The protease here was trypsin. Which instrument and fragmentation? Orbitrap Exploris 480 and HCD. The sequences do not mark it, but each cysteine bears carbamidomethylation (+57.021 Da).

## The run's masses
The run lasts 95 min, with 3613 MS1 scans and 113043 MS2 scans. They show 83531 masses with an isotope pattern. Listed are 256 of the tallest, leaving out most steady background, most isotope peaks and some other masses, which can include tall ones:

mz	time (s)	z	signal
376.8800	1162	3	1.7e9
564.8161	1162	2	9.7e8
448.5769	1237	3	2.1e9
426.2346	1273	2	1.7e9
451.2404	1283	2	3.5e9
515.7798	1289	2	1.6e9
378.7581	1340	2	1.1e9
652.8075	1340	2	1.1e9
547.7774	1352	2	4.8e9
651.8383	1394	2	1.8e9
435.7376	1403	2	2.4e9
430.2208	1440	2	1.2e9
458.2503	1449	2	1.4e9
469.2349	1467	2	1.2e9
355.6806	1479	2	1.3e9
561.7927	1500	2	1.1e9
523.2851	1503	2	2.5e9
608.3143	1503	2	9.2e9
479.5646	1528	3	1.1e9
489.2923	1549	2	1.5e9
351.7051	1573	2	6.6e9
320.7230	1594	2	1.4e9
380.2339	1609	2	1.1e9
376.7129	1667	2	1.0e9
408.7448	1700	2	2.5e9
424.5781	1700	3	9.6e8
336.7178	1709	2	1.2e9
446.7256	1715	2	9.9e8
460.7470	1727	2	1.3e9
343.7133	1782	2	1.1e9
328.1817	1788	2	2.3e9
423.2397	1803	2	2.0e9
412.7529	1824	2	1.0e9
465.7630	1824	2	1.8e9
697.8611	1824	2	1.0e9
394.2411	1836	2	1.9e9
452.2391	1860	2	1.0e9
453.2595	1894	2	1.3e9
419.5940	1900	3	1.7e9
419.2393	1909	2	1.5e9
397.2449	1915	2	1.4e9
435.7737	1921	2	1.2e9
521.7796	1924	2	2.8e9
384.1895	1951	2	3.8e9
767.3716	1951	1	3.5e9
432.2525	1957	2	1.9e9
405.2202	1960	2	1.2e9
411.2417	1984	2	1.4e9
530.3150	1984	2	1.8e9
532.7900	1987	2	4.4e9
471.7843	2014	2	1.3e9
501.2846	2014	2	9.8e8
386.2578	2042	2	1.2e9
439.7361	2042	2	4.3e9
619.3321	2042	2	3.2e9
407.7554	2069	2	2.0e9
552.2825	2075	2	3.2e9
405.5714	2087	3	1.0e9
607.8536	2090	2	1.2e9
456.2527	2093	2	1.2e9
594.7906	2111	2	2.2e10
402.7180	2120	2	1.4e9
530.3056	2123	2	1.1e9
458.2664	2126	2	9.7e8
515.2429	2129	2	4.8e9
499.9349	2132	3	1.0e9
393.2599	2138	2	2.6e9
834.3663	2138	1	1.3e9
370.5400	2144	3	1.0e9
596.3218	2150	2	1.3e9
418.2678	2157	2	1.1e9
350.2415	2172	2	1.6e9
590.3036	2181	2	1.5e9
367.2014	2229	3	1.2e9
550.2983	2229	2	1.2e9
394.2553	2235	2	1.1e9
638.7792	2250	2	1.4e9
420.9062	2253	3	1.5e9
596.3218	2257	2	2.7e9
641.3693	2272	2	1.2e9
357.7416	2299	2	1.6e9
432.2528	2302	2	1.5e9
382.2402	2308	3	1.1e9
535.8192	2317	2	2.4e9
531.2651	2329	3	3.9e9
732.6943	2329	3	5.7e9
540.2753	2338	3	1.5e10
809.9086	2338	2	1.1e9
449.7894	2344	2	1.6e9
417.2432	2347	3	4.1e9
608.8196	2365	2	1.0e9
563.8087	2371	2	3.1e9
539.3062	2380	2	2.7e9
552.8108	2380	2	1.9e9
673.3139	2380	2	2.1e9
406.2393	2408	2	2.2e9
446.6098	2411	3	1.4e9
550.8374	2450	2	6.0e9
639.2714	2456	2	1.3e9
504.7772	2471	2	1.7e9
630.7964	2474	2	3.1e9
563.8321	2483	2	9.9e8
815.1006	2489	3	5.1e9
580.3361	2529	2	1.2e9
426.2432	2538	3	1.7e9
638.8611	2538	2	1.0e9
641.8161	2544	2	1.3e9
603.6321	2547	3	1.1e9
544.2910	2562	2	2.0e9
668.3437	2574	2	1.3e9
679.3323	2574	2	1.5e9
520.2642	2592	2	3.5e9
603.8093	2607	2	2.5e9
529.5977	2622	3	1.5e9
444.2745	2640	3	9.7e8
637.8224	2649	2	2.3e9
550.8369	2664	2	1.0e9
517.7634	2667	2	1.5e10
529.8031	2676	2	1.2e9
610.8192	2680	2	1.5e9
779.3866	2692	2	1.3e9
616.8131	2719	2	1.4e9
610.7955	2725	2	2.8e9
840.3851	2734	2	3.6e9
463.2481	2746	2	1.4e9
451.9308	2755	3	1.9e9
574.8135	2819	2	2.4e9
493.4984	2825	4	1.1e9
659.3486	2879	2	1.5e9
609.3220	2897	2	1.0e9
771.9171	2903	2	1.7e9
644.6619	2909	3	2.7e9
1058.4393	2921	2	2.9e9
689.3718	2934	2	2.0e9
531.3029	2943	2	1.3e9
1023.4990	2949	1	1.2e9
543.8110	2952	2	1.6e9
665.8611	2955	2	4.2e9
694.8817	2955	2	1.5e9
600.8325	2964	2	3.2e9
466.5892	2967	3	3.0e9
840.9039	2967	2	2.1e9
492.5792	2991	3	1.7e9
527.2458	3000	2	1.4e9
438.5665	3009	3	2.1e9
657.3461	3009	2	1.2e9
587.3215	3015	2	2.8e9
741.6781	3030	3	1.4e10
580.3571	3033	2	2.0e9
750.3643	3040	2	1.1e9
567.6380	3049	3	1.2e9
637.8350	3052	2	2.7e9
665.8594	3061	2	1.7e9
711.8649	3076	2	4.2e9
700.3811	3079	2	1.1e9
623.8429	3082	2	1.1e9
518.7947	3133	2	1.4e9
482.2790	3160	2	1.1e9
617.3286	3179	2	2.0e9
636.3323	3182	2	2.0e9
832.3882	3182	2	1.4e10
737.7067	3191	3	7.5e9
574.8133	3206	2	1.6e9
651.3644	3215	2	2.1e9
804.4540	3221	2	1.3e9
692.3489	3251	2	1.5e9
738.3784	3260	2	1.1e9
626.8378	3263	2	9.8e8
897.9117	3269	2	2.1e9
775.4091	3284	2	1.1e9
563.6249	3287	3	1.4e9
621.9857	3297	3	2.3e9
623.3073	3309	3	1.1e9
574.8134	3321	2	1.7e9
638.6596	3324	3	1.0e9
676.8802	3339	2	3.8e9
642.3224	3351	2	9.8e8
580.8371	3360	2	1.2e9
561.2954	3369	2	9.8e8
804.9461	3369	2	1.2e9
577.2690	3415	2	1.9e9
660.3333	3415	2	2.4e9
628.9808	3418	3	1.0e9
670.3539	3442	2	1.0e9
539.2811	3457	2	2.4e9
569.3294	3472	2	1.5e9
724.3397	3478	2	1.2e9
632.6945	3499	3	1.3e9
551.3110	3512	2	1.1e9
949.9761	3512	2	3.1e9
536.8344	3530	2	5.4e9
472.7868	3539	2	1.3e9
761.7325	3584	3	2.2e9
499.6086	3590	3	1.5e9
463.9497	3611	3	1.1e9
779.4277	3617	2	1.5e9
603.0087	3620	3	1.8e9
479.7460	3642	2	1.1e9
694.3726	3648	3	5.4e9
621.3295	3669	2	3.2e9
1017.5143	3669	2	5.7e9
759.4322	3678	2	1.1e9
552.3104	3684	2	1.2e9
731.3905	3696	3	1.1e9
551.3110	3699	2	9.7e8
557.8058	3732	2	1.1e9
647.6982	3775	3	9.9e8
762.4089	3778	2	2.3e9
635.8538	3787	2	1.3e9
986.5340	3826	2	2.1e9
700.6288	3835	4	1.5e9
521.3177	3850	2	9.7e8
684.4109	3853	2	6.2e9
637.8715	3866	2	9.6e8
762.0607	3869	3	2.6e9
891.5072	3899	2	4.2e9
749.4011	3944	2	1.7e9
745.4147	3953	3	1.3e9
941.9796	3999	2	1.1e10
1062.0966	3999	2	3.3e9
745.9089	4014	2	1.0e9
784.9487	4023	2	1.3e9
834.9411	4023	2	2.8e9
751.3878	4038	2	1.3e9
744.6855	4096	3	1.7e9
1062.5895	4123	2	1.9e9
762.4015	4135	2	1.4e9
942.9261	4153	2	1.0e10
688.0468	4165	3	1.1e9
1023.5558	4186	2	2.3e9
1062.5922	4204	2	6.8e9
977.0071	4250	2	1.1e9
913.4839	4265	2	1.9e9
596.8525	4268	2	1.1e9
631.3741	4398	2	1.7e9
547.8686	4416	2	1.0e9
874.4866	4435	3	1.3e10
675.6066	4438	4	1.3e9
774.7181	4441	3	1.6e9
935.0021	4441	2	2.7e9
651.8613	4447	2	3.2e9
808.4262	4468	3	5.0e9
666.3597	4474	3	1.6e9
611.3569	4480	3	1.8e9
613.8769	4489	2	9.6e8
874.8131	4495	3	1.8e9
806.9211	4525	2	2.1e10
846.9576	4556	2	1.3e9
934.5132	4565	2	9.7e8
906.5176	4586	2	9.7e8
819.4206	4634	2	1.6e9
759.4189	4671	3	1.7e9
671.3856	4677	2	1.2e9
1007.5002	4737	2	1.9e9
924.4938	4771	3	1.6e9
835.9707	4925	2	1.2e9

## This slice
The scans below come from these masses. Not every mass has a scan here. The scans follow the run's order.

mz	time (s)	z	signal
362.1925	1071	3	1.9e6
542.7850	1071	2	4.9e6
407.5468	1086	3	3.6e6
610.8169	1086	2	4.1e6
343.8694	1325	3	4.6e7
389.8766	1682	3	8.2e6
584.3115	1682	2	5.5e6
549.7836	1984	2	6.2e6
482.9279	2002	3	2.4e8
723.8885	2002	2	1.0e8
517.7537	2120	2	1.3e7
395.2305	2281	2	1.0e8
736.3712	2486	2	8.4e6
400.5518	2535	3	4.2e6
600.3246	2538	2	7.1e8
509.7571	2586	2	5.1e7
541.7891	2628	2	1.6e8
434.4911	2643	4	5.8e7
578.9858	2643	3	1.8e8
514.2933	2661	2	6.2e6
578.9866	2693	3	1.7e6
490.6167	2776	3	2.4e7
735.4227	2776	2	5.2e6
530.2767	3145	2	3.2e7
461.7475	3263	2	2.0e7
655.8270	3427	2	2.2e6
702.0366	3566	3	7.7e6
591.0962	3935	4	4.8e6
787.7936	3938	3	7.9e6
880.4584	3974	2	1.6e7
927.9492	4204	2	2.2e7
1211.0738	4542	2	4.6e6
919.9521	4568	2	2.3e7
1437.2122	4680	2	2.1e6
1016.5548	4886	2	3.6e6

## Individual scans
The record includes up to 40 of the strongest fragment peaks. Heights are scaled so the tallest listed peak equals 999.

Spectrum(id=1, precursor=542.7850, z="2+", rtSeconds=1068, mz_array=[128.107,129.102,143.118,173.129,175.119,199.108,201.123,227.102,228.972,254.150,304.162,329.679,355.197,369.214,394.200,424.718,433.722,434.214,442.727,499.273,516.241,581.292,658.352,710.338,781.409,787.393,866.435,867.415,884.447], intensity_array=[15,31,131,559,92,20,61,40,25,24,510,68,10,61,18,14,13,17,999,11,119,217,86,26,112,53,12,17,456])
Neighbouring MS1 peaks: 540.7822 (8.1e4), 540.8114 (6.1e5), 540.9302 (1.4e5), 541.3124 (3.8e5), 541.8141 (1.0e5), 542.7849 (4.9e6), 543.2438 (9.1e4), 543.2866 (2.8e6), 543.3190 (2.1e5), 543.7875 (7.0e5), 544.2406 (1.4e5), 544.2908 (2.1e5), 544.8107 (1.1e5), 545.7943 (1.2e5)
Interpreted peaks: 175.119 -> y1; 304.162 -> y2; 516.241 -> y4; 658.352 -> y5; 329.679 -> y5 2+; 787.393 -> y6; 394.200 -> y6 2+; 884.447 -> y7; 442.727 -> y7 2+; 499.273 -> y8 2+; 201.123 -> b2; 781.409 -> b7; 866.435 -> y7-H2O; 867.415 -> y7-NH3; 433.722 -> y7-H2O 2+; 434.214 -> y7-NH3 2+; 173.129 -> a2; 199.108 -> internal PE-CO; 227.102 -> internal PE; 355.197 -> internal K(me)PD; 369.214 -> internal PEK(me); 581.292 -> internal PEK(me)PD; 710.338 -> internal PEK(me)PDE
Sequence: SLPEK(me)PDER
Confidence: fairly high, 90%

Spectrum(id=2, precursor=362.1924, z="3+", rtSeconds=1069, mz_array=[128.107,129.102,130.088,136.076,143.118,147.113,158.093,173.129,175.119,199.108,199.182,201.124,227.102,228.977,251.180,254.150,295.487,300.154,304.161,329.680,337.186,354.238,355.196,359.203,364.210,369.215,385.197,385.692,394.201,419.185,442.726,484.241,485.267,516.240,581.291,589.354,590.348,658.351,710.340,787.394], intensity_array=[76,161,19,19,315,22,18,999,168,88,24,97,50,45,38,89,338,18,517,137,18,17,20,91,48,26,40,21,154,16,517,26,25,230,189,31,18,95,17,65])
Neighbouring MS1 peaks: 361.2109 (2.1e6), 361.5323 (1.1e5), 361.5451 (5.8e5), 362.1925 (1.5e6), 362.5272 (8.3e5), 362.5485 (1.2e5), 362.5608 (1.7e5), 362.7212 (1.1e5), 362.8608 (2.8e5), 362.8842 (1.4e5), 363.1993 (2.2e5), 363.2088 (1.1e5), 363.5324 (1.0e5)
Same neutral mass as scan 1, at another charge and at about the same time. Shared peaks include that scan's y1, y2, y4, y5, y5 2+, y6, y6 2+ and y7 2+.
Interpreted peaks: 175.119 -> y1; 304.161 -> y2; 419.185 -> y3; 516.240 -> y4; 658.351 -> y5; 329.680 -> y5 2+; 787.394 -> y6; 394.201 -> y6 2+; 442.726 -> y7 2+; 295.487 -> y7 3+; 201.124 -> b2; 158.093 -> y1-NH3; 385.197 -> y6-H2O 2+; 385.692 -> y6-NH3 2+; 173.129 -> a2; 199.108 -> internal PE-CO; 227.102 -> internal PE; 355.196 -> internal K(me)PD; 369.215 -> internal PEK(me); 484.241 -> internal EK(me)PD; 581.291 -> internal PEK(me)PD; 710.340 -> internal PEK(me)PDE
Sequence: SLPEK(me)PDER
Confidence: fairly high, 90%

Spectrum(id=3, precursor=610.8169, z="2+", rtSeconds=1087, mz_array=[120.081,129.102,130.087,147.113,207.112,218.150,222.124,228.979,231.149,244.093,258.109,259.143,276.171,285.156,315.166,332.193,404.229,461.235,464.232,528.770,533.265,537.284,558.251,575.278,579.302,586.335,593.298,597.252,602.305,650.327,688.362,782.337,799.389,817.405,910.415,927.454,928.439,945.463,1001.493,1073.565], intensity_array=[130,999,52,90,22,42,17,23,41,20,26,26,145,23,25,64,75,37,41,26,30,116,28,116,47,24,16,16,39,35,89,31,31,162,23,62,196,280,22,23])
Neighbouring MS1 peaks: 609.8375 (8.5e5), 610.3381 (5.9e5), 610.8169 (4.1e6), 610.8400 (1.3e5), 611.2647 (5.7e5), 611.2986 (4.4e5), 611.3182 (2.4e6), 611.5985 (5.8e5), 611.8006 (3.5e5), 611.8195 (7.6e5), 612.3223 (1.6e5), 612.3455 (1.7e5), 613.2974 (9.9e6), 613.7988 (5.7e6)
Interpreted peaks: 147.113 -> y1; 218.150 -> y2; 332.193 -> y3; 461.235 -> y4; 575.278 -> y5; 688.362 -> y6; 817.405 -> y7; 945.463 -> y8; 1073.565 -> y9; 537.284 -> y9 2+; 276.171 -> b2; 404.229 -> b3; 129.102 -> y1-H2O; 130.087 -> y1-NH3; 315.166 -> y3-NH3; 558.251 -> y5-NH3; 799.389 -> y7-H2O; 927.454 -> y8-H2O; 928.439 -> y8-NH3; 464.232 -> y8-H2O 2+; 528.770 -> y9-NH3 2+; 259.143 -> b2-NH3; 602.305 -> prec-NH3 2+; 244.093 -> internal NE; 258.109 -> internal QE; 120.081 -> Imm-F
Sequence: FKQEINENAK
Confidence: high, 99%

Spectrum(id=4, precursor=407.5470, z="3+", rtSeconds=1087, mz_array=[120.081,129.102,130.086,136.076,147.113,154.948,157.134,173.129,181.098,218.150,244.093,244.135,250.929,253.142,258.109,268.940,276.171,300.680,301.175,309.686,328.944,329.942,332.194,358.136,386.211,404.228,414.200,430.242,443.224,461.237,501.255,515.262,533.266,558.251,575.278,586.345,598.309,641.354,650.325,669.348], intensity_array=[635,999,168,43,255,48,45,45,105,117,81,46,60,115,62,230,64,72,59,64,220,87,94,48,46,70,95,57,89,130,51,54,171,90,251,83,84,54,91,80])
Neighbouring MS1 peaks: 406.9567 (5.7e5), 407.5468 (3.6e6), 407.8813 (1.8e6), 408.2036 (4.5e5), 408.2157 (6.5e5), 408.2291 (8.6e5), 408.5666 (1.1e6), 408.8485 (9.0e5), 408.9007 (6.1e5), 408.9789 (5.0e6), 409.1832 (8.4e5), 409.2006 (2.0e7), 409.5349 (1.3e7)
The same neutral mass as scan 3, in a different charge state and at about the same time. The peaks in common include scan 3's b2, b3, y1, y2, y3, y4 and y5.
Interpreted peaks: 147.113 -> y1; 218.150 -> y2; 332.194 -> y3; 461.237 -> y4; 575.278 -> y5; 276.171 -> b2; 404.228 -> b3; 533.266 -> b4; 129.102 -> y1-H2O; 130.086 -> y1-NH3; 443.224 -> y4-H2O; 558.251 -> y5-NH3; 515.262 -> b4-H2O; 244.093 -> internal NE; 258.109 -> internal QE; 358.136 -> internal NEN; 120.081 -> Imm-F
Sequence: FKQEINENAK
Confidence: high, 99%

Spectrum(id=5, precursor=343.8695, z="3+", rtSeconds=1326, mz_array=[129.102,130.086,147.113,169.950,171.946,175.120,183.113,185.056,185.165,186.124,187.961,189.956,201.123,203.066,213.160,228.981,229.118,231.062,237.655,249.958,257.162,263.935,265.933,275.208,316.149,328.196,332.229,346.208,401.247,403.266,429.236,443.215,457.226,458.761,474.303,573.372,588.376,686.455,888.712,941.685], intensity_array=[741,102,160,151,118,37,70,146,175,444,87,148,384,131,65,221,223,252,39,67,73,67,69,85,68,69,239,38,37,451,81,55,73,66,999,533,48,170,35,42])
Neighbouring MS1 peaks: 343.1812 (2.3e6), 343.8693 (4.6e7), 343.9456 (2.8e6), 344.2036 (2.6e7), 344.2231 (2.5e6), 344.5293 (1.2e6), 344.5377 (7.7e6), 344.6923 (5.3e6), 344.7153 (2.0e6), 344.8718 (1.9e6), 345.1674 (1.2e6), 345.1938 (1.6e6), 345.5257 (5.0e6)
Interpreted peaks: 147.113 -> y1; 275.208 -> y2; 332.229 -> y3; 403.266 -> y4; 474.303 -> y5; 237.655 -> y5 2+; 573.372 -> y6; 686.455 -> y7; 401.247 -> y8 2+; 458.761 -> y9 2+; 229.118 -> b2; 457.226 -> b4; 129.102 -> y1-H2O; 130.086 -> y1-NH3; 201.123 -> a2; 316.149 -> a3; 429.236 -> a4; 185.165 -> internal IV-CO; 186.124 -> internal GK; 203.066 -> internal DD-CO; 213.160 -> internal IV; 231.062 -> internal DD; 257.162 -> internal AGK; 328.196 -> internal AAGK; 443.215 -> internal DDIV
Sequence: IDDIVAAGKK
Confidence: low, 50%
Next best: IDDLVAAGKK [low, 50%]
I/L variants: identical fragment masses.

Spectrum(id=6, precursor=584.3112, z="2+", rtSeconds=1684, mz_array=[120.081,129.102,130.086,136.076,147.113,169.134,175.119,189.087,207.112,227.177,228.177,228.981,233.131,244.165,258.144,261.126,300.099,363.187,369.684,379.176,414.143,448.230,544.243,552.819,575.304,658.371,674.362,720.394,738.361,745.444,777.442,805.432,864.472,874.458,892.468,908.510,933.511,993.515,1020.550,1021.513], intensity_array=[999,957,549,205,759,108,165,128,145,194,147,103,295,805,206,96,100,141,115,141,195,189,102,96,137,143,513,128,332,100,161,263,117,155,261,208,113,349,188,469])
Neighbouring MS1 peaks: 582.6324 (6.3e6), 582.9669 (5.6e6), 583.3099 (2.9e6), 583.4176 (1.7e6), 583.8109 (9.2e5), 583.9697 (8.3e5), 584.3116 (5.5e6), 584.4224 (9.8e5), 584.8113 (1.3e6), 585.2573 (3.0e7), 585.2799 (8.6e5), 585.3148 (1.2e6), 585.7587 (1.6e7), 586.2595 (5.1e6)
Interpreted peaks: 147.113 -> y1; 363.187 -> y3; 720.394 -> y6; 933.511 -> y8; 1020.550 -> y9; 448.230 -> b4; 658.371 -> b6; 805.432 -> b7; 892.468 -> b8; 1021.513 -> b9; 129.102 -> y1-H2O; 130.086 -> y1-NH3; 258.144 -> y2-H2O; 874.458 -> b8-H2O; 207.112 -> a2; 777.442 -> a7; 864.472 -> a8; 993.515 -> a9; 575.304 -> prec-H2O 2+; 120.081 -> Imm-F
Sequence: FSGRPLFSEK
Confidence: high, 99%

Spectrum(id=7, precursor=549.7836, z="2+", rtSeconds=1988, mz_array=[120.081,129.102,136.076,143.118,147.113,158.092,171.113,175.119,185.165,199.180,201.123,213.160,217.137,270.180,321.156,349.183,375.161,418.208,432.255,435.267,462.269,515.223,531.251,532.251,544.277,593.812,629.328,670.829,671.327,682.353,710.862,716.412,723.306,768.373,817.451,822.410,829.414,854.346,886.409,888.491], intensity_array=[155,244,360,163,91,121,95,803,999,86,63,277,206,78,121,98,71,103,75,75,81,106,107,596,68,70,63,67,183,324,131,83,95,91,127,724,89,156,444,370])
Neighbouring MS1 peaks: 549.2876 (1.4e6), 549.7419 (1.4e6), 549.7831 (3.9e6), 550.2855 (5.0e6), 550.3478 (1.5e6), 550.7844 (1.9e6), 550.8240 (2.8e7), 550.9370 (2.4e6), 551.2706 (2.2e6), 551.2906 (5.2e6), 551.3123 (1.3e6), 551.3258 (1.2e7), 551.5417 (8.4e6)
Interpreted peaks: 175.119 -> y1; 349.183 -> y3; 462.269 -> y4; 682.353 -> y6; 886.409 -> y8; 213.160 -> b2; 270.180 -> b3; 158.092 -> y1-NH3; 822.410 -> y8-CH4SO; 185.165 -> a2; 143.118 -> internal IG-CO; 171.113 -> internal IG; 201.123 -> internal LS; 136.076 -> Imm-Y
Sequence: VIGM(ox)GYLSSR
Confidence: high, 99%

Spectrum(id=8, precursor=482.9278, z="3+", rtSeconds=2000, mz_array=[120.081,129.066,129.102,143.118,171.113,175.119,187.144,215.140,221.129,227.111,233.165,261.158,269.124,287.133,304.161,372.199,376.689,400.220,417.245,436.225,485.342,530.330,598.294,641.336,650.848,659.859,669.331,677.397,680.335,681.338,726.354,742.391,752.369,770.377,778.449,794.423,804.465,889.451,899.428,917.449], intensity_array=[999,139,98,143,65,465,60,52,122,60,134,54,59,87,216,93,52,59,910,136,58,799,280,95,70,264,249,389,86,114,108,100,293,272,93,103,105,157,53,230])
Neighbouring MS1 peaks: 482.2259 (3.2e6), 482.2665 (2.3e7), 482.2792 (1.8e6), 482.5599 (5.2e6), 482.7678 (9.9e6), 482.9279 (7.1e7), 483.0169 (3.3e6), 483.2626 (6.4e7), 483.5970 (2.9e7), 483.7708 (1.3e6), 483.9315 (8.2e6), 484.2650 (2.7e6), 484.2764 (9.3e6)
Interpreted peaks: 175.119 -> y1; 304.161 -> y2; 417.245 -> y3; 530.330 -> y4; 677.397 -> y5; 778.449 -> y6; 659.859 -> y11 2+; 129.066 -> b2; 372.199 -> b4; 598.294 -> b6; 669.331 -> b7; 770.377 -> b8; 917.449 -> b9; 287.133 -> y2-NH3; 400.220 -> y3-NH3; 650.848 -> y11-H2O 2+; 752.369 -> b8-H2O; 376.689 -> b8-H2O 2+; 641.336 -> a7; 889.451 -> a9; 233.165 -> internal FI-CO; 261.158 -> internal FI; 120.081 -> Imm-F
Sequence: GASRPEATFIIER
Confidence: high, 99%

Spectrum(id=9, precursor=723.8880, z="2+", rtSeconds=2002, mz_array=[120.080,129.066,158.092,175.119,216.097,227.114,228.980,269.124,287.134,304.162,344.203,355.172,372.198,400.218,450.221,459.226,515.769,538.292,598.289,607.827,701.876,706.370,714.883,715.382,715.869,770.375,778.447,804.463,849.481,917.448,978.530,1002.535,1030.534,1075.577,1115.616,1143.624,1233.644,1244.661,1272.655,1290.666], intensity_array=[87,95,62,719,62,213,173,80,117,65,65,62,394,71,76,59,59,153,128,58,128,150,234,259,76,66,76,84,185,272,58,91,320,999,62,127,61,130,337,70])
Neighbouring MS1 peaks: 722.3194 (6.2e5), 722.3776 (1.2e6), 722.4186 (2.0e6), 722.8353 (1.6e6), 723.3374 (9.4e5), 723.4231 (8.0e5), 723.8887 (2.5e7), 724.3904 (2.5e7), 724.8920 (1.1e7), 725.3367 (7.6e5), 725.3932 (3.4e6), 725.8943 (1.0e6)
Same neutral mass as scan 8, in a different charge state and at about the same time. Shared peaks include that scan's b2, b4, b6, b8, b9, y1, y2 and y6.
Interpreted peaks: 175.119 -> y1; 304.162 -> y2; 778.447 -> y6; 849.481 -> y7; 978.530 -> y8; 1075.577 -> y9; 538.292 -> y9 2+; 129.066 -> b2; 216.097 -> b3; 372.198 -> b4; 598.289 -> b6; 770.375 -> b8; 917.448 -> b9; 459.226 -> b9 2+; 1030.534 -> b10; 515.769 -> b10 2+; 1143.624 -> b11; 1272.655 -> b12; 158.092 -> y1-NH3; 287.134 -> y2-NH3; 400.218 -> y3-NH3; 607.827 -> y10-NH3 2+; 355.172 -> b4-NH3; 450.221 -> b9-H2O 2+; 344.203 -> a4; 1002.535 -> a10; 1115.616 -> a11; 1244.661 -> a12; 714.883 -> prec-H2O 2+; 715.382 -> prec-NH3 2+; 120.080 -> Imm-F
Sequence: GASRPEATFIIER
Confidence: high, 99%

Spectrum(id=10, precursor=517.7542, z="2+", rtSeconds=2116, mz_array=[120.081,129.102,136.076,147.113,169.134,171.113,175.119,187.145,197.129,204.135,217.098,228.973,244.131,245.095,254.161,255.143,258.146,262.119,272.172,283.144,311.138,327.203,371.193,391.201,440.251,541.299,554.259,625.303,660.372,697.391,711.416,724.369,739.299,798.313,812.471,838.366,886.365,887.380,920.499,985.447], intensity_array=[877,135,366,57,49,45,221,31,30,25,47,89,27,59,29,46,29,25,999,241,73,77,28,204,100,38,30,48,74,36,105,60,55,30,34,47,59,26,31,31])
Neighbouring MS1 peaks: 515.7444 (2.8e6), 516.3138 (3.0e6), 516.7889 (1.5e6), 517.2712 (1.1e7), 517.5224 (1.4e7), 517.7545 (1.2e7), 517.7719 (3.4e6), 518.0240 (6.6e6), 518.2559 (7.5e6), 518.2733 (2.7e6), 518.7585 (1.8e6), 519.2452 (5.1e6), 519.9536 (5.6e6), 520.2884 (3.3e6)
Interpreted peaks: 147.113 -> y1; 391.201 -> y3; 554.259 -> y4; 625.303 -> y5; 724.369 -> y6; 311.138 -> b2; 129.102 -> y1-H2O; 327.203 -> y3-CH4SO; 660.372 -> y6-CH4SO; 283.144 -> a2; 171.113 -> internal VA; 245.095 -> internal PM(ox); 120.081 -> Imm-F; 136.076 -> Imm-Y
Sequence: YFVAYPM(ox)K
Confidence: high, 99%

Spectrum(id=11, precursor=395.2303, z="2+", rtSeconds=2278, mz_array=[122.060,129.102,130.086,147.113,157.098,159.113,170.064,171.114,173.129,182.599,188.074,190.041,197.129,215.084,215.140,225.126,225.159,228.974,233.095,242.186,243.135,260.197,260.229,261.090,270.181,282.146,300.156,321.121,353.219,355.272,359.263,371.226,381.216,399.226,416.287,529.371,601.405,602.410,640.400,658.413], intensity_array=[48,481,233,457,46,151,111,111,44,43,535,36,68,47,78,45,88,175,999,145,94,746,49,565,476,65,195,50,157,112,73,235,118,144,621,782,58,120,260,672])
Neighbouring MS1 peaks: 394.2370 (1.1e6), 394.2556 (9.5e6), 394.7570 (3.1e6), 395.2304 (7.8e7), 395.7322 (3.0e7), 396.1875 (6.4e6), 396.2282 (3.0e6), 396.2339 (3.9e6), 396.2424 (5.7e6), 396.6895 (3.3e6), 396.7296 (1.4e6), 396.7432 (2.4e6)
Interpreted peaks: 147.113 -> y1; 260.197 -> y2; 359.263 -> y3; 416.287 -> y4; 529.371 -> y5; 658.413 -> y6; 261.090 -> b2; 129.102 -> y1-H2O; 130.086 -> y1-NH3; 242.186 -> y2-H2O; 640.400 -> y6-H2O; 233.095 -> a2; 157.098 -> internal GV; 171.114 -> internal IG; 215.140 -> internal EI-CO; 225.126 -> internal EI-H2O; 243.135 -> internal EI; 270.181 -> internal IGV; 282.146 -> internal EIG-H2O; 300.156 -> internal EIG; 399.226 -> internal EIGV
Sequence: MEIGVLK
Confidence: high, 99%

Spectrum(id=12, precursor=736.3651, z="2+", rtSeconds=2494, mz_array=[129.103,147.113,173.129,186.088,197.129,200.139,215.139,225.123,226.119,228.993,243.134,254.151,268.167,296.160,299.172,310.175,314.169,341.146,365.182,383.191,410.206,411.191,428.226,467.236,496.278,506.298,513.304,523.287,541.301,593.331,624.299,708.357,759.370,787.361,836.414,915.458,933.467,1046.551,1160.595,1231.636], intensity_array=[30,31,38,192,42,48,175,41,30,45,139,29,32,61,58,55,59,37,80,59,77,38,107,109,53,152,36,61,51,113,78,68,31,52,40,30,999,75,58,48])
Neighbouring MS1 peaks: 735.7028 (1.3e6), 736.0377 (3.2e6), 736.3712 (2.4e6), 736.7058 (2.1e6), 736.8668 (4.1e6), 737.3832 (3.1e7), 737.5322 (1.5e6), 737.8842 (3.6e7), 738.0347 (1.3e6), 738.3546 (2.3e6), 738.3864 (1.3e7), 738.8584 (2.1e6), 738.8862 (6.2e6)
Interpreted peaks: none made
Sequence: no confident match

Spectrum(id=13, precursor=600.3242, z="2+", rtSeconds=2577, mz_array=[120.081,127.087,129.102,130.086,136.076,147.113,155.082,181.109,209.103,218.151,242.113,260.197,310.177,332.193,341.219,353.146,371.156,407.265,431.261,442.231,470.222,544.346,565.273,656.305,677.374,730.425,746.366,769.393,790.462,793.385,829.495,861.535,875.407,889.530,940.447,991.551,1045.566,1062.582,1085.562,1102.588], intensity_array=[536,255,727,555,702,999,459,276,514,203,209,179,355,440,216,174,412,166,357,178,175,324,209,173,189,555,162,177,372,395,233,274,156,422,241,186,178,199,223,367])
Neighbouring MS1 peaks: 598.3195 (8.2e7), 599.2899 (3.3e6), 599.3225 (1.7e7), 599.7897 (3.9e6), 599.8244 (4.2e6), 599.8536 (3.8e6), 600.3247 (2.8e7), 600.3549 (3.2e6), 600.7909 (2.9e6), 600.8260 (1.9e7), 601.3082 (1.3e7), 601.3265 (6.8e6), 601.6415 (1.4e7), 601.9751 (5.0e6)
Interpreted peaks: 147.113 -> y1; 218.151 -> y2; 332.193 -> y3; 431.261 -> y4; 544.346 -> y5; 730.425 -> y6; 829.495 -> y7; 1045.566 -> y9; 1102.588 -> y10; 155.082 -> b2; 242.113 -> b3; 371.156 -> b4; 470.222 -> b5; 656.305 -> b6; 769.393 -> b7; 129.102 -> y1-H2O; 130.086 -> y1-NH3; 1085.562 -> y10-NH3; 353.146 -> b4-H2O; 127.087 -> a2; 442.231 -> a5
Sequence: PGSEVWLVNAK
Confidence: high, 99%

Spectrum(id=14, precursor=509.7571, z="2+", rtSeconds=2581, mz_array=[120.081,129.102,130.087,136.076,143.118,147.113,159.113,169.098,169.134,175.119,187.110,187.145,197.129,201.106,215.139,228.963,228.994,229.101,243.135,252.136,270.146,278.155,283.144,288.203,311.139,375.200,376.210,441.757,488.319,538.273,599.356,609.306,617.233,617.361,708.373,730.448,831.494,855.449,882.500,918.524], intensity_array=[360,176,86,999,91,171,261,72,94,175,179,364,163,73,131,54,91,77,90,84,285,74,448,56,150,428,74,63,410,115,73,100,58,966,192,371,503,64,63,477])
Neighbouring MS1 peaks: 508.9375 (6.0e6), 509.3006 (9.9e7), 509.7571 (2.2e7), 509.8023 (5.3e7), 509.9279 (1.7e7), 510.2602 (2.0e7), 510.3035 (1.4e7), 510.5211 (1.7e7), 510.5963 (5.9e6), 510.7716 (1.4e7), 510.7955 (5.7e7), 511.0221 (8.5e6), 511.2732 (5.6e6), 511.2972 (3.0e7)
Compared with scan 10, this peptide measures about 15.99 Da lighter. The peaks in common include that scan's b2 and y1. Moved by the same mass: that scan's y3 to 375.200, y4 to 538.273, y5 to 609.306, y6 to 708.373.
Interpreted peaks: 147.113 -> y1; 278.155 -> y2; 375.200 -> y3; 538.273 -> y4; 609.306 -> y5; 708.373 -> y6; 855.449 -> y7; 311.139 -> b2; 129.102 -> y1-H2O; 130.087 -> y1-NH3; 283.144 -> a2; 120.081 -> Imm-F; 136.076 -> Imm-Y
Sequence: YFVAYPMK
Confidence: high, 99%

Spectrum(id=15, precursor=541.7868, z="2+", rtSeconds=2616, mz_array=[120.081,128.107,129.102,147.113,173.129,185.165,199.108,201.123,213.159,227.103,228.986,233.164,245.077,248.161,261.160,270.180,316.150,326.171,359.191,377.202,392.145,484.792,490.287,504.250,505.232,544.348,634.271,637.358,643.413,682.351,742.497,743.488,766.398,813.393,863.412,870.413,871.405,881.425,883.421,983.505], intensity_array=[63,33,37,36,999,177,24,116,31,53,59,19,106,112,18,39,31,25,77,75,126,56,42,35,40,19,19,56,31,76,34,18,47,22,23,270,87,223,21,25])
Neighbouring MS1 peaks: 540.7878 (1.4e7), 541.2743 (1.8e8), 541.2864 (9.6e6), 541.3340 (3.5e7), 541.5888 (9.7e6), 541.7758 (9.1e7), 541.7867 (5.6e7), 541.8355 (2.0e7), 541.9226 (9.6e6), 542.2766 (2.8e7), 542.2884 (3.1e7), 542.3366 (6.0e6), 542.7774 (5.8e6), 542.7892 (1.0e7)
Compared with scan 7, the neutral mass is about 15.99 Da lighter. The peaks in common include scan 7's b2, b3 and y6. Moved by the same mass: that scan's y8 to 870.413.
Interpreted peaks: 682.351 -> y6; 813.393 -> y7; 870.413 -> y8; 983.505 -> y9; 213.159 -> b2; 270.180 -> b3; 185.165 -> a2
Sequence: VIGMGYLSSR
Confidence: fairly high, 90%

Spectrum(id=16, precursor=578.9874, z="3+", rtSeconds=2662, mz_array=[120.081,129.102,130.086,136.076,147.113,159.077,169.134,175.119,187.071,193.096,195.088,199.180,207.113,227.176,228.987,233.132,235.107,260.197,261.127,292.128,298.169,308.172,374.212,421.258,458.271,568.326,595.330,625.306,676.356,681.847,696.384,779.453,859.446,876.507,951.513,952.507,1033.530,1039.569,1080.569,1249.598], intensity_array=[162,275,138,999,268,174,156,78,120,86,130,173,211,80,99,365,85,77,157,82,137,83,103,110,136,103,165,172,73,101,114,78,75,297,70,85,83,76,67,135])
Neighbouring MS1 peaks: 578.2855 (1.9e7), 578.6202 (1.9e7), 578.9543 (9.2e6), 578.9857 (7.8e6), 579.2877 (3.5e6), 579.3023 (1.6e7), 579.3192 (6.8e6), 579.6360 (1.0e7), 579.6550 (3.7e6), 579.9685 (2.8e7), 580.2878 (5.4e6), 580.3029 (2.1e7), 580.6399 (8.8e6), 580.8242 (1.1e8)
Interpreted peaks: 175.119 -> y1; 458.271 -> y4; 595.330 -> y5; 298.169 -> y5 2+; 779.453 -> y7; 876.507 -> y8; 1039.569 -> y9; 195.088 -> b2; 308.172 -> b3; 421.258 -> b4; 568.326 -> b5; 696.384 -> b6; 859.446 -> b7; 199.180 -> internal II-CO; 227.176 -> internal II; 292.128 -> internal QY; 120.081 -> Imm-F; 136.076 -> Imm-Y
Sequence: HGIIFQYPAIHVSPR
Confidence: high, 99%

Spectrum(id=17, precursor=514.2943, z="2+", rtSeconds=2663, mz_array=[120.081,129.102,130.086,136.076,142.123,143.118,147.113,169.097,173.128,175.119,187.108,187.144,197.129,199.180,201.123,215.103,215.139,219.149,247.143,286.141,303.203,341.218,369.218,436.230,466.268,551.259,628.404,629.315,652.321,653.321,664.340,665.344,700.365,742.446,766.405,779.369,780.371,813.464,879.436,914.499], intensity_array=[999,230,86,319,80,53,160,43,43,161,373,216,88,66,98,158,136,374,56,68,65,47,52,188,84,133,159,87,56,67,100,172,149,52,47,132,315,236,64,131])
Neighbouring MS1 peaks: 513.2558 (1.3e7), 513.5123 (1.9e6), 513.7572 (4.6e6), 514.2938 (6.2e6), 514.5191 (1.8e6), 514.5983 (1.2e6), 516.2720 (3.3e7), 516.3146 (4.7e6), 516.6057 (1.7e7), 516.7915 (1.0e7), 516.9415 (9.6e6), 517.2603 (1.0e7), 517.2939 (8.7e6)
Interpreted peaks: 147.113 -> y1; 303.203 -> y3; 466.268 -> y4; 700.365 -> y6; 914.499 -> y8; 215.139 -> b2; 129.102 -> y1-H2O; 130.086 -> y1-NH3; 197.129 -> b2-H2O; 187.144 -> a2; 136.076 -> Imm-Y
Sequence: ITLAYYGVK
Confidence: high, 99%

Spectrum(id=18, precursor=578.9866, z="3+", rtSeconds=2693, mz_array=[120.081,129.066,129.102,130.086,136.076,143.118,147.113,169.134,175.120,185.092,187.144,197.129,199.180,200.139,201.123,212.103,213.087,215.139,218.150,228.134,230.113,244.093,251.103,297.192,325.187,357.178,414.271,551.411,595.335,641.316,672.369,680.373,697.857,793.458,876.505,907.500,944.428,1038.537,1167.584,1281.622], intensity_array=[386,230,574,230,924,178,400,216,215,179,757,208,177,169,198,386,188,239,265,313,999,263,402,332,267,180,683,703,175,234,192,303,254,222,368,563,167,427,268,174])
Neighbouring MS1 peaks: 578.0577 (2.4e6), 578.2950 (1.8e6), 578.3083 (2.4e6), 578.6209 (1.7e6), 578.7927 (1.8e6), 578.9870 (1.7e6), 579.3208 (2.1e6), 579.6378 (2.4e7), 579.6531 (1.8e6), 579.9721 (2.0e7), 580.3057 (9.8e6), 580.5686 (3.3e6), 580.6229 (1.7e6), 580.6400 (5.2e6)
Same precursor as scan 16. Recurring here: that scan's y1, y5 and y8.
Interpreted peaks: 175.120 -> y1; 595.335 -> y5; 876.505 -> y8; 680.373 -> b12-NH3 2+; 120.081 -> Imm-F; 136.076 -> Imm-Y
Sequence: HGIIFQYPAIHVSPR
Confidence: low, 60%

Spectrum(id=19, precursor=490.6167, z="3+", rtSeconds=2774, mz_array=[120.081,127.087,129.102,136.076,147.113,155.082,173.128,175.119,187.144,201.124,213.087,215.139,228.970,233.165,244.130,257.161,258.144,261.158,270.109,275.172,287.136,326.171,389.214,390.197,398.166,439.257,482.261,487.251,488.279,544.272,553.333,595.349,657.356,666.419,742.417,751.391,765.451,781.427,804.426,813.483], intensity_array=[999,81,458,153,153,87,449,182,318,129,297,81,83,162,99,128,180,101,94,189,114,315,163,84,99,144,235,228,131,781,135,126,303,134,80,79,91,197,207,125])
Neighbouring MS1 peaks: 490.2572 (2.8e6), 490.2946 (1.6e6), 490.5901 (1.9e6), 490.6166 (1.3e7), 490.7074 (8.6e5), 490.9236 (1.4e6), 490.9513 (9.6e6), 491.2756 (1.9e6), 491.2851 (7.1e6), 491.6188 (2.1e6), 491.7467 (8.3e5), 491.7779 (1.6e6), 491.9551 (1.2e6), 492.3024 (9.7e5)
Interpreted peaks: 147.113 -> y1; 275.172 -> y2; 390.197 -> y3; 487.251 -> y4; 244.130 -> y4 2+; 544.272 -> y5; 657.356 -> y6; 804.426 -> y7; 553.333 -> b5; 666.419 -> b6; 813.483 -> b7; 129.102 -> y1-H2O; 257.161 -> y2-H2O; 258.144 -> y2-NH3; 127.087 -> internal GP-CO; 155.082 -> internal GP; 213.087 -> internal PD; 233.165 -> internal IF-CO; 261.158 -> internal IF; 270.109 -> internal GPD; 326.171 -> internal PDI; 398.166 -> internal GPDQ; 439.257 -> internal PDII; 120.081 -> Imm-F
Sequence: VKPDIIFLGPDQK
Confidence: high, 99%

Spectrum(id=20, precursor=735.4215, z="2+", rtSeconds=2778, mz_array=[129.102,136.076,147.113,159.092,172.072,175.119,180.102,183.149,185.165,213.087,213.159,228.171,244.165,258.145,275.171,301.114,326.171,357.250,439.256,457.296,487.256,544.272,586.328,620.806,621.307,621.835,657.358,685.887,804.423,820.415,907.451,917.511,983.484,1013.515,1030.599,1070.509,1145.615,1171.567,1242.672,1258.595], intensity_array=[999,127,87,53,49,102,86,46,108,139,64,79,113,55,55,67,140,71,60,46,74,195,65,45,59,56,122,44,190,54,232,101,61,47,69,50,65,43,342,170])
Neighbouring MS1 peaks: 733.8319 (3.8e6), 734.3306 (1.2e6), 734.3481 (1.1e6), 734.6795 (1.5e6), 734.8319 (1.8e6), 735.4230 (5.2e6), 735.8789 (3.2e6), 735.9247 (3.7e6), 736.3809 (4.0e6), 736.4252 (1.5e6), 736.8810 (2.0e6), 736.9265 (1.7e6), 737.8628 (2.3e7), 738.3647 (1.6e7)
The same neutral mass as scan 19, at another charge and at about the same time. Shared peaks include that scan's y1, y2, y4, y5, y6 and y7.
Interpreted peaks: 147.113 -> y1; 275.171 -> y2; 487.256 -> y4; 544.272 -> y5; 657.358 -> y6; 804.423 -> y7; 917.511 -> y8; 1030.599 -> y9; 1145.615 -> y10; 1242.672 -> y11; 621.835 -> y11 2+; 685.887 -> y12 2+; 228.171 -> b2; 129.102 -> y1-H2O; 258.145 -> y2-NH3; 326.171 -> internal PDI; 439.256 -> internal PDII; 586.328 -> internal PDIIF
Sequence: VKPDIIFLGPDQK
Confidence: high, 99%

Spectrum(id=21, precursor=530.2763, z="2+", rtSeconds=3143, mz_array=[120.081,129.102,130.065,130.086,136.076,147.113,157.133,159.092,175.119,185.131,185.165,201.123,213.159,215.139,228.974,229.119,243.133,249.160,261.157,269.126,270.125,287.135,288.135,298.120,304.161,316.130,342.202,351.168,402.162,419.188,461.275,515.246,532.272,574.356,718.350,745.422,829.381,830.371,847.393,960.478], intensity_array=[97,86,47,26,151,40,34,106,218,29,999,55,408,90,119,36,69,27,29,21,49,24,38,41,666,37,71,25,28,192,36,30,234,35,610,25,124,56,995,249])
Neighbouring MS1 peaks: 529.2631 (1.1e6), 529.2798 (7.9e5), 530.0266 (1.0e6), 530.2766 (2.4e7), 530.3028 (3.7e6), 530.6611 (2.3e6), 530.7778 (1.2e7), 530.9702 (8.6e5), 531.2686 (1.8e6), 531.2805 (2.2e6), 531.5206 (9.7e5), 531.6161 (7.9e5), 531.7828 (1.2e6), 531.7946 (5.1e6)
Interpreted peaks: 175.119 -> y1; 304.161 -> y2; 419.188 -> y3; 532.272 -> y4; 718.350 -> y5; 847.393 -> y6; 960.478 -> y7; 213.159 -> b2; 342.202 -> b3; 287.135 -> y2-NH3; 402.162 -> y3-NH3; 515.246 -> y4-NH3; 351.168 -> y5-NH3 2+; 829.381 -> y6-H2O; 830.371 -> y6-NH3; 185.165 -> a2; 201.123 -> internal LD-CO; 215.139 -> internal LE-CO; 229.119 -> internal LD; 243.133 -> internal LE; 288.135 -> internal EW-CO; 298.120 -> internal EW-H2O; 316.130 -> internal EW; 159.092 -> Imm-W
Sequence: VLEWLDER
Confidence: high, 99%

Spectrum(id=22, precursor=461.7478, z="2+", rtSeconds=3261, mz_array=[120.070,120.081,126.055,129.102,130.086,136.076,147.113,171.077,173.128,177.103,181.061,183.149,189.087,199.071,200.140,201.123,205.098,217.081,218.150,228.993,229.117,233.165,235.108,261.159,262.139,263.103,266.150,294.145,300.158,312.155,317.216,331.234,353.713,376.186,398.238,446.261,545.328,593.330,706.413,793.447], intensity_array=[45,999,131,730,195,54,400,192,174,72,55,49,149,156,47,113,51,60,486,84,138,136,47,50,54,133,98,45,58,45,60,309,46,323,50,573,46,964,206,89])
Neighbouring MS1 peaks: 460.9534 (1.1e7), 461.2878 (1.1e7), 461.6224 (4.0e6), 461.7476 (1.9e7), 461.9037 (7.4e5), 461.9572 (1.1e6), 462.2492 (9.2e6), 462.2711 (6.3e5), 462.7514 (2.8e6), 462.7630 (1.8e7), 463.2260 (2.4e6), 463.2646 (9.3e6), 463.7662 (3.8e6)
Interpreted peaks: 147.113 -> y1; 218.150 -> y2; 331.234 -> y3; 446.261 -> y4; 593.330 -> y5; 706.413 -> y6; 353.713 -> y6 2+; 793.447 -> y7; 217.081 -> b2; 129.102 -> y1-H2O; 130.086 -> y1-NH3; 200.140 -> y2-H2O; 201.123 -> y2-NH3; 199.071 -> b2-H2O; 312.155 -> b3-H2O; 189.087 -> a2; 229.117 -> internal DL; 233.165 -> internal IF-CO; 235.108 -> internal FD-CO; 261.159 -> internal IF; 263.103 -> internal FD; 300.158 -> internal DLA; 376.186 -> internal IFD; 120.081 -> Imm-F
Sequence: ESIFDLAK
Confidence: high, 99%

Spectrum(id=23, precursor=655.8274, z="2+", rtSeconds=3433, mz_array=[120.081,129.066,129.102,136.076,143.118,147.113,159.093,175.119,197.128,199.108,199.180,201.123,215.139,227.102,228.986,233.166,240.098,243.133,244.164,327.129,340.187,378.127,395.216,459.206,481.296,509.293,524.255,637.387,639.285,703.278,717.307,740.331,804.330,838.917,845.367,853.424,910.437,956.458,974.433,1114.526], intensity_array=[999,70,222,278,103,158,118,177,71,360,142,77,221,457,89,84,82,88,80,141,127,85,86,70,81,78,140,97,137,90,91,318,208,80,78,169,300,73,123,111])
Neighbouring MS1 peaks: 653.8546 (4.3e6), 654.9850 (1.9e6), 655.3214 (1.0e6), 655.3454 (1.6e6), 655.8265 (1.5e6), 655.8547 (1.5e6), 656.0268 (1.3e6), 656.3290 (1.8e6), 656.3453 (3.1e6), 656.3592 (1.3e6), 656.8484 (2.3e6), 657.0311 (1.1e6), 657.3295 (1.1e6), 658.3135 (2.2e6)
Interpreted peaks: 147.113 -> y1; 853.424 -> y7; 129.102 -> y1-H2O; 240.098 -> b2-H2O; 327.129 -> b3-H2O; 459.206 -> internal ESEI; 120.081 -> Imm-F
Sequence: (ac)-SQSITFESEIK
Confidence: low, 60%

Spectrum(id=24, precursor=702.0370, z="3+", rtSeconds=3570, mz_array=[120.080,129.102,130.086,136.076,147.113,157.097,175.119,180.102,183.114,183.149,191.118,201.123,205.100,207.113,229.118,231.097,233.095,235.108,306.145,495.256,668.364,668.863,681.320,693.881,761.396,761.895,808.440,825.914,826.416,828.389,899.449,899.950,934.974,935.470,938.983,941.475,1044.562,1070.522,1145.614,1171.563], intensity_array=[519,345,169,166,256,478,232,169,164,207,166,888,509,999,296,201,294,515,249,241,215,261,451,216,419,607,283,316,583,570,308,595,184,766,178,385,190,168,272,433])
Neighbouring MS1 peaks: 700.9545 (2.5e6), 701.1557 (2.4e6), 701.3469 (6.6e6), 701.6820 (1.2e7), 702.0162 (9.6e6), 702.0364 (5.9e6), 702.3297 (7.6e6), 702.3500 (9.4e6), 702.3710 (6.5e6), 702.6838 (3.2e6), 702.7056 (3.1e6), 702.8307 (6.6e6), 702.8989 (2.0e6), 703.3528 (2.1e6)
Interpreted peaks: 147.113 -> y1; 1044.562 -> y9; 1145.614 -> y10; 693.881 -> y13 2+; 808.440 -> y15 2+; 229.118 -> b2; 129.102 -> y1-H2O; 130.086 -> y1-NH3; 828.389 -> b8-H2O; 941.475 -> b9-H2O; 201.123 -> a2
Sequence: EVLM(ox)TQAGITAAIDRLEEK
Confidence: fairly high, 90%
Likely co-fragmented peptide: TMTELFGEFGSGK, 2+, precursor 702.33. Ions: 233.095 -> b2; 495.256 -> y5; 681.320 -> y7; 1070.522 -> y10; 1171.563 -> y11

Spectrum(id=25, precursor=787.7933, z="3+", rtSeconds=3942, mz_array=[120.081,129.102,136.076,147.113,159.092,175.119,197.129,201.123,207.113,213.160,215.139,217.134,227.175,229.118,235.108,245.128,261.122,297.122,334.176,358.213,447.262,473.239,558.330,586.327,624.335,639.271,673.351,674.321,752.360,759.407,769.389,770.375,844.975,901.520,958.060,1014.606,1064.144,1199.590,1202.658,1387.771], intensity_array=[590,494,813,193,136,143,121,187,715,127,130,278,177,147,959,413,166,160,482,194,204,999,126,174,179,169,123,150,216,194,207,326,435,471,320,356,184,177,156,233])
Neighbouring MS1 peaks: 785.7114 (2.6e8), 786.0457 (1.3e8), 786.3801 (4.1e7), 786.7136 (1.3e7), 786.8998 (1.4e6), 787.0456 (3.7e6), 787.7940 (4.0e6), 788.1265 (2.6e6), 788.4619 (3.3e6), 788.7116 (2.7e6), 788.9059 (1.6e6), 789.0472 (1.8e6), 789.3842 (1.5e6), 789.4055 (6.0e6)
Interpreted peaks: none made
Sequence: not identified

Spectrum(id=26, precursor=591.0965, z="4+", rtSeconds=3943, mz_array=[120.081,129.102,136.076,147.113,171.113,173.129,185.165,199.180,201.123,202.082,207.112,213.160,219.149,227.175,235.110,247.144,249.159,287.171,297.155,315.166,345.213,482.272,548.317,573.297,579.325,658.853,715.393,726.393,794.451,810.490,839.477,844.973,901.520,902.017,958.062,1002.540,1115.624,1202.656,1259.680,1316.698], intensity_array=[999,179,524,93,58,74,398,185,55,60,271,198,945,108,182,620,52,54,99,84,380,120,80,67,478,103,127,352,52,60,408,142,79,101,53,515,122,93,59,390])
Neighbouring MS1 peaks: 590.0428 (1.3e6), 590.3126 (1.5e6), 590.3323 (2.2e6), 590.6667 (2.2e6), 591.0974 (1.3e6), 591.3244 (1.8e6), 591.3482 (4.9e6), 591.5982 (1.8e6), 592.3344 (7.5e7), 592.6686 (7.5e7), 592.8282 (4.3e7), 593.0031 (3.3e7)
Interpreted peaks: none made
Sequence: not identified

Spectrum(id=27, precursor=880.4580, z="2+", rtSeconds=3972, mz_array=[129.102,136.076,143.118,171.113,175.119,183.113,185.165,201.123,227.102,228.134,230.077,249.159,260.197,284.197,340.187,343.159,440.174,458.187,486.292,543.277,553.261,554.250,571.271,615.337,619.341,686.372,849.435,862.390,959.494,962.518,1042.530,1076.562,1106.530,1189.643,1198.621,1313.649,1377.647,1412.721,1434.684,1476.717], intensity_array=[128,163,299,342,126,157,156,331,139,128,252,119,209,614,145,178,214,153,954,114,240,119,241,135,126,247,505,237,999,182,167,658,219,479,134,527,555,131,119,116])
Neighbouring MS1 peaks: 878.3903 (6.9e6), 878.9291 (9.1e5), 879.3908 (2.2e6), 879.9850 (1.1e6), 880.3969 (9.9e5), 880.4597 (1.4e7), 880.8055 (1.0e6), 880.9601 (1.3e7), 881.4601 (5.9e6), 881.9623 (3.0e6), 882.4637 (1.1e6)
Interpreted peaks: 260.197 -> y2; 486.292 -> y4; 615.337 -> y5; 686.372 -> y6; 849.435 -> y7; 962.518 -> y8; 1076.562 -> y9; 1189.643 -> y10; 343.159 -> b3; 458.187 -> b4; 571.271 -> b5; 129.102 -> y1-H2O; 440.174 -> b4-H2O; 553.261 -> b5-H2O; 554.250 -> b5-NH3; 201.123 -> a2; 543.277 -> a5; 227.102 -> internal EP; 228.134 -> internal IN; 230.077 -> internal NN(deam); 340.187 -> internal PEL; 136.076 -> Imm-Y
Sequence: EVNN(deam)LINIYAEPELK
Confidence: medium, 70%
Next best: EVN(deam)NLINIYAEPELK [very low, 25%]
The site of the modification is ambiguous.

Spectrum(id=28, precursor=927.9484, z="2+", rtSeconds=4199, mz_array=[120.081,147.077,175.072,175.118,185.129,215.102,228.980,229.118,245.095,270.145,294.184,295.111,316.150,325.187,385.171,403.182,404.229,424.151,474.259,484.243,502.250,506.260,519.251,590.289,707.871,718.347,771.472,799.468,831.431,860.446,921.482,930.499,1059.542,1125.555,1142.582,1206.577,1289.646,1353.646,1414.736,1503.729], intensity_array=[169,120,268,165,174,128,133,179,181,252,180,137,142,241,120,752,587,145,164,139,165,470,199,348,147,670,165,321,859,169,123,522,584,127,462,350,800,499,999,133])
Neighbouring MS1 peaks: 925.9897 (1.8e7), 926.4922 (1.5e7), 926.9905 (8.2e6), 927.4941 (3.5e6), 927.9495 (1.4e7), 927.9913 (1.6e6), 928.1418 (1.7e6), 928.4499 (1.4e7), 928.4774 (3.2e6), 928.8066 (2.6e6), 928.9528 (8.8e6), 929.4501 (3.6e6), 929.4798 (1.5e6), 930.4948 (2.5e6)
Interpreted peaks: 175.118 -> y1; 404.229 -> y4; 519.251 -> y5; 590.289 -> y6; 718.347 -> y7; 831.431 -> y8; 930.499 -> y9; 1059.542 -> y10; 1206.577 -> y11; 1353.646 -> y12; 175.072 -> b2; 403.182 -> b4; 502.250 -> b5; 1142.582 -> y11-CH4SO; 1289.646 -> y12-CH4SO; 270.145 -> b3-H2O; 385.171 -> b4-H2O; 484.243 -> b5-H2O; 147.077 -> a2; 474.259 -> a5; 215.102 -> internal DV; 229.118 -> internal ID; 295.111 -> internal FM(ox); 316.150 -> internal SID; 424.151 -> internal FM(ox)E; 120.081 -> Imm-F
Sequence: SSIDVFM(ox)EVIQADAGTR
Confidence: high, 99%

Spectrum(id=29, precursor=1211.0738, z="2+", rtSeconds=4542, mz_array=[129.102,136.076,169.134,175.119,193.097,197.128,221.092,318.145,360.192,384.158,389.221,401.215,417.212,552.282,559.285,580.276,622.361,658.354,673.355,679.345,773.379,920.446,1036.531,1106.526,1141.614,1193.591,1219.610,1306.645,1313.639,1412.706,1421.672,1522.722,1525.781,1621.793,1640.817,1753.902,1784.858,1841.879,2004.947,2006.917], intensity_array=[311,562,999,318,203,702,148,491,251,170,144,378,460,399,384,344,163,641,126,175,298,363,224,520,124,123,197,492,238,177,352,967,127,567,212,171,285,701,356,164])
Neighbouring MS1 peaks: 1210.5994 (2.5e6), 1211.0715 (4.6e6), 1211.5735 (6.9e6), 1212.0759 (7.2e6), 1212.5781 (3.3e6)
Interpreted peaks: 175.119 -> y1; 401.215 -> y3; 559.285 -> y5; 658.354 -> y6; 773.379 -> y7; 920.446 -> y8; 1106.526 -> y9; 1219.610 -> y10; 1306.645 -> y11; 1421.672 -> y12; 1522.722 -> y13; 1621.793 -> y14; 1784.858 -> y15; 1841.879 -> y16; 2004.947 -> y17; 221.092 -> b2; 318.145 -> b3; 417.212 -> b4; 580.276 -> b5; 193.097 -> a2; 389.221 -> a4; 552.282 -> a5; 169.134 -> internal PV-CO; 197.128 -> internal PV; 360.192 -> internal YPV; 384.158 -> internal YGY; 679.345 -> internal PVYGYV; 136.076 -> Imm-Y
Sequence: GYPVYGYVTDSLWFDVGTPER
Confidence: high, 99%

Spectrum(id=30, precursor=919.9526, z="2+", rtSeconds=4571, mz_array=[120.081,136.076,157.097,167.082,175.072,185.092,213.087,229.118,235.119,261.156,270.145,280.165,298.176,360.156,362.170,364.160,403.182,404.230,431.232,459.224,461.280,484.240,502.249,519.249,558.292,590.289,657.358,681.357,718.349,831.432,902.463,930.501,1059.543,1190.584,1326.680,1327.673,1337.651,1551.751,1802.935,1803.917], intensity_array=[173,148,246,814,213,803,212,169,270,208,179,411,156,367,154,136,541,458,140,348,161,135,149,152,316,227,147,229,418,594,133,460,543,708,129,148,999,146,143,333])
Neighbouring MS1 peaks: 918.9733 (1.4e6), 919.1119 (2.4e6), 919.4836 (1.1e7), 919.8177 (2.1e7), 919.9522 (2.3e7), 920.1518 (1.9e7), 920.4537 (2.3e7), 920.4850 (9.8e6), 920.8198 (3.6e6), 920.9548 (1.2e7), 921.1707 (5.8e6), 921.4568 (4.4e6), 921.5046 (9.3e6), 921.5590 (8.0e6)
Relative to scan 28, this peptide measures about 15.99 Da lighter. Shared peaks include that scan's b5, y4, y5, y6, y7, y8, y9 and y10. Moved by the same mass: scan 28's y11 to 1190.584, y12 to 1337.651.
Interpreted peaks: 404.230 -> y4; 519.249 -> y5; 590.289 -> y6; 718.349 -> y7; 831.432 -> y8; 930.501 -> y9; 1059.543 -> y10; 1190.584 -> y11; 1337.651 -> y12; 1551.751 -> y14; 175.072 -> b2; 403.182 -> b4; 502.249 -> b5; 270.145 -> b3-H2O; 484.240 -> b5-H2O; 229.118 -> internal ID; 360.156 -> internal MEV; 362.170 -> internal DVF; 120.081 -> Imm-F
Sequence: SSIDVFMEVIQADAGTR
Confidence: high, 99%

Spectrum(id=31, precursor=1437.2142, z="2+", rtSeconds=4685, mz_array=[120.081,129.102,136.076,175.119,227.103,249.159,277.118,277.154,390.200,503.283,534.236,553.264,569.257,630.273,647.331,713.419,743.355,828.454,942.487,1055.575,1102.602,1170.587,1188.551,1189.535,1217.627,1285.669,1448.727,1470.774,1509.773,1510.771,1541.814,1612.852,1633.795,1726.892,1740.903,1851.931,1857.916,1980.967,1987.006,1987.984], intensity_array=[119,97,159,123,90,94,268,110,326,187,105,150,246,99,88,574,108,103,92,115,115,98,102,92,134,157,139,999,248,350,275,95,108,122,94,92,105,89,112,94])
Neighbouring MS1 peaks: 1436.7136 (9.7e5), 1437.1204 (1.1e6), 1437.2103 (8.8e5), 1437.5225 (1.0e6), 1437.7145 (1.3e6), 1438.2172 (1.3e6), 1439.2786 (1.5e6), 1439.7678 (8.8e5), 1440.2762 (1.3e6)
Interpreted peaks: 503.283 -> y4; 713.419 -> y6; 828.454 -> y7; 942.487 -> y8; 1055.575 -> y9; 1285.669 -> y11; 1448.727 -> y12; 1633.795 -> y14; 1851.931 -> y16; 1980.967 -> y17; 277.118 -> b2; 390.200 -> b3; 553.264 -> b4; 129.102 -> y1-H2O; 120.081 -> Imm-F; 136.076 -> Imm-Y
Sequence: FELYIAGVEFANAYTELNDPILQDK
Confidence: high, 99%

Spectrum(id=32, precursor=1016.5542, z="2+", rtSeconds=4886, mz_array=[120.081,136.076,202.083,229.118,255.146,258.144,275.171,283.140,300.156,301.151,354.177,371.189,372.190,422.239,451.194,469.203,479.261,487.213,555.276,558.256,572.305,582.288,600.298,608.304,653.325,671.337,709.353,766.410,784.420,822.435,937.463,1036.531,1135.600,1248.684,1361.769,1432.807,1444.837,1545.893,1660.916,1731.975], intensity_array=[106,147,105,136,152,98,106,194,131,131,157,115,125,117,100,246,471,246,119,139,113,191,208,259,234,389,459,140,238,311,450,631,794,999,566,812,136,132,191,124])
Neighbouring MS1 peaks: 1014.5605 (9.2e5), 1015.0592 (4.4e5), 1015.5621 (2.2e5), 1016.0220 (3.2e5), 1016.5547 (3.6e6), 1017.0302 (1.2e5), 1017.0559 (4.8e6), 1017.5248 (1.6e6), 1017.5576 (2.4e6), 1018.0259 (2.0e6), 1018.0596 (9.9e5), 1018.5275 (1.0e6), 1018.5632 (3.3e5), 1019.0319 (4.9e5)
Interpreted peaks: 275.171 -> y2; 422.239 -> y3; 479.261 -> y4; 608.304 -> y5; 709.353 -> y6; 822.435 -> y7; 937.463 -> y8; 1036.531 -> y9; 1135.600 -> y10; 1248.684 -> y11; 1361.769 -> y12; 1432.807 -> y13; 1545.893 -> y14; 1660.916 -> y15; 202.083 -> b3; 301.151 -> b4; 372.190 -> b5; 487.213 -> b6; 600.298 -> b7; 671.337 -> b8; 784.420 -> b9; 258.144 -> y2-NH3; 283.140 -> b4-H2O; 354.177 -> b5-H2O; 469.203 -> b6-H2O; 582.288 -> b7-H2O; 653.325 -> b8-H2O; 766.410 -> b9-H2O; 572.305 -> a7; 229.118 -> internal DI; 300.156 -> internal ADI; 120.081 -> Imm-F
Sequence: GGSVADIAILVVDITEGFQK
Confidence: high, 99%

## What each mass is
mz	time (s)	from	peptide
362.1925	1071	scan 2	SLPEK(me)PDER
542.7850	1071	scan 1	SLPEK(me)PDER
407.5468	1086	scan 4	FKQEINENAK
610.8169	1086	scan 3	FKQEINENAK
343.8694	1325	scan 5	IDDIVAAGKK (I or L uncertain)
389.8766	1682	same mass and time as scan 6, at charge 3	FSGRPLFSEK
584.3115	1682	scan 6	FSGRPLFSEK
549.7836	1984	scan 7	VIGM(ox)GYLSSR
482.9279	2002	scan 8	GASRPEATFIIER
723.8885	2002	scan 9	GASRPEATFIIER
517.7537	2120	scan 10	YFVAYPM(ox)K
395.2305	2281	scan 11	MEIGVLK
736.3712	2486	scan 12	unknown
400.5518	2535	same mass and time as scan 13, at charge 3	PGSEVWLVNAK
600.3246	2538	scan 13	PGSEVWLVNAK
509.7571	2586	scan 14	YFVAYPMK
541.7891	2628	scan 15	VIGMGYLSSR
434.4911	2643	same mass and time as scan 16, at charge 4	HGIIFQYPAIHVSPR
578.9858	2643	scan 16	HGIIFQYPAIHVSPR
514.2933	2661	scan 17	ITLAYYGVK
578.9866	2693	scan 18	HGIIFQYPAIHVSPR (uncertain)
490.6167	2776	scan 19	VKPDIIFLGPDQK
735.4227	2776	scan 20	VKPDIIFLGPDQK
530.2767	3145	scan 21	VLEWLDER
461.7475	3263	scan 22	ESIFDLAK
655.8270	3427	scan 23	(ac)-SQSITFESEIK (uncertain)
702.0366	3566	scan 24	EVLM(ox)TQAGITAAIDRLEEK
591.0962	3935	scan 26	unknown
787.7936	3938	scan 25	unknown
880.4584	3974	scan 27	EVNN(deam)LINIYAEPELK (site uncertain)
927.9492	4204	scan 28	SSIDVFM(ox)EVIQADAGTR
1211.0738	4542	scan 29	GYPVYGYVTDSLWFDVGTPER
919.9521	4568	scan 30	SSIDVFMEVIQADAGTR
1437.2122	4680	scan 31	FELYIAGVEFANAYTELNDPILQDK
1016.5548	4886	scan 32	GGSVADIAILVVDITEGFQK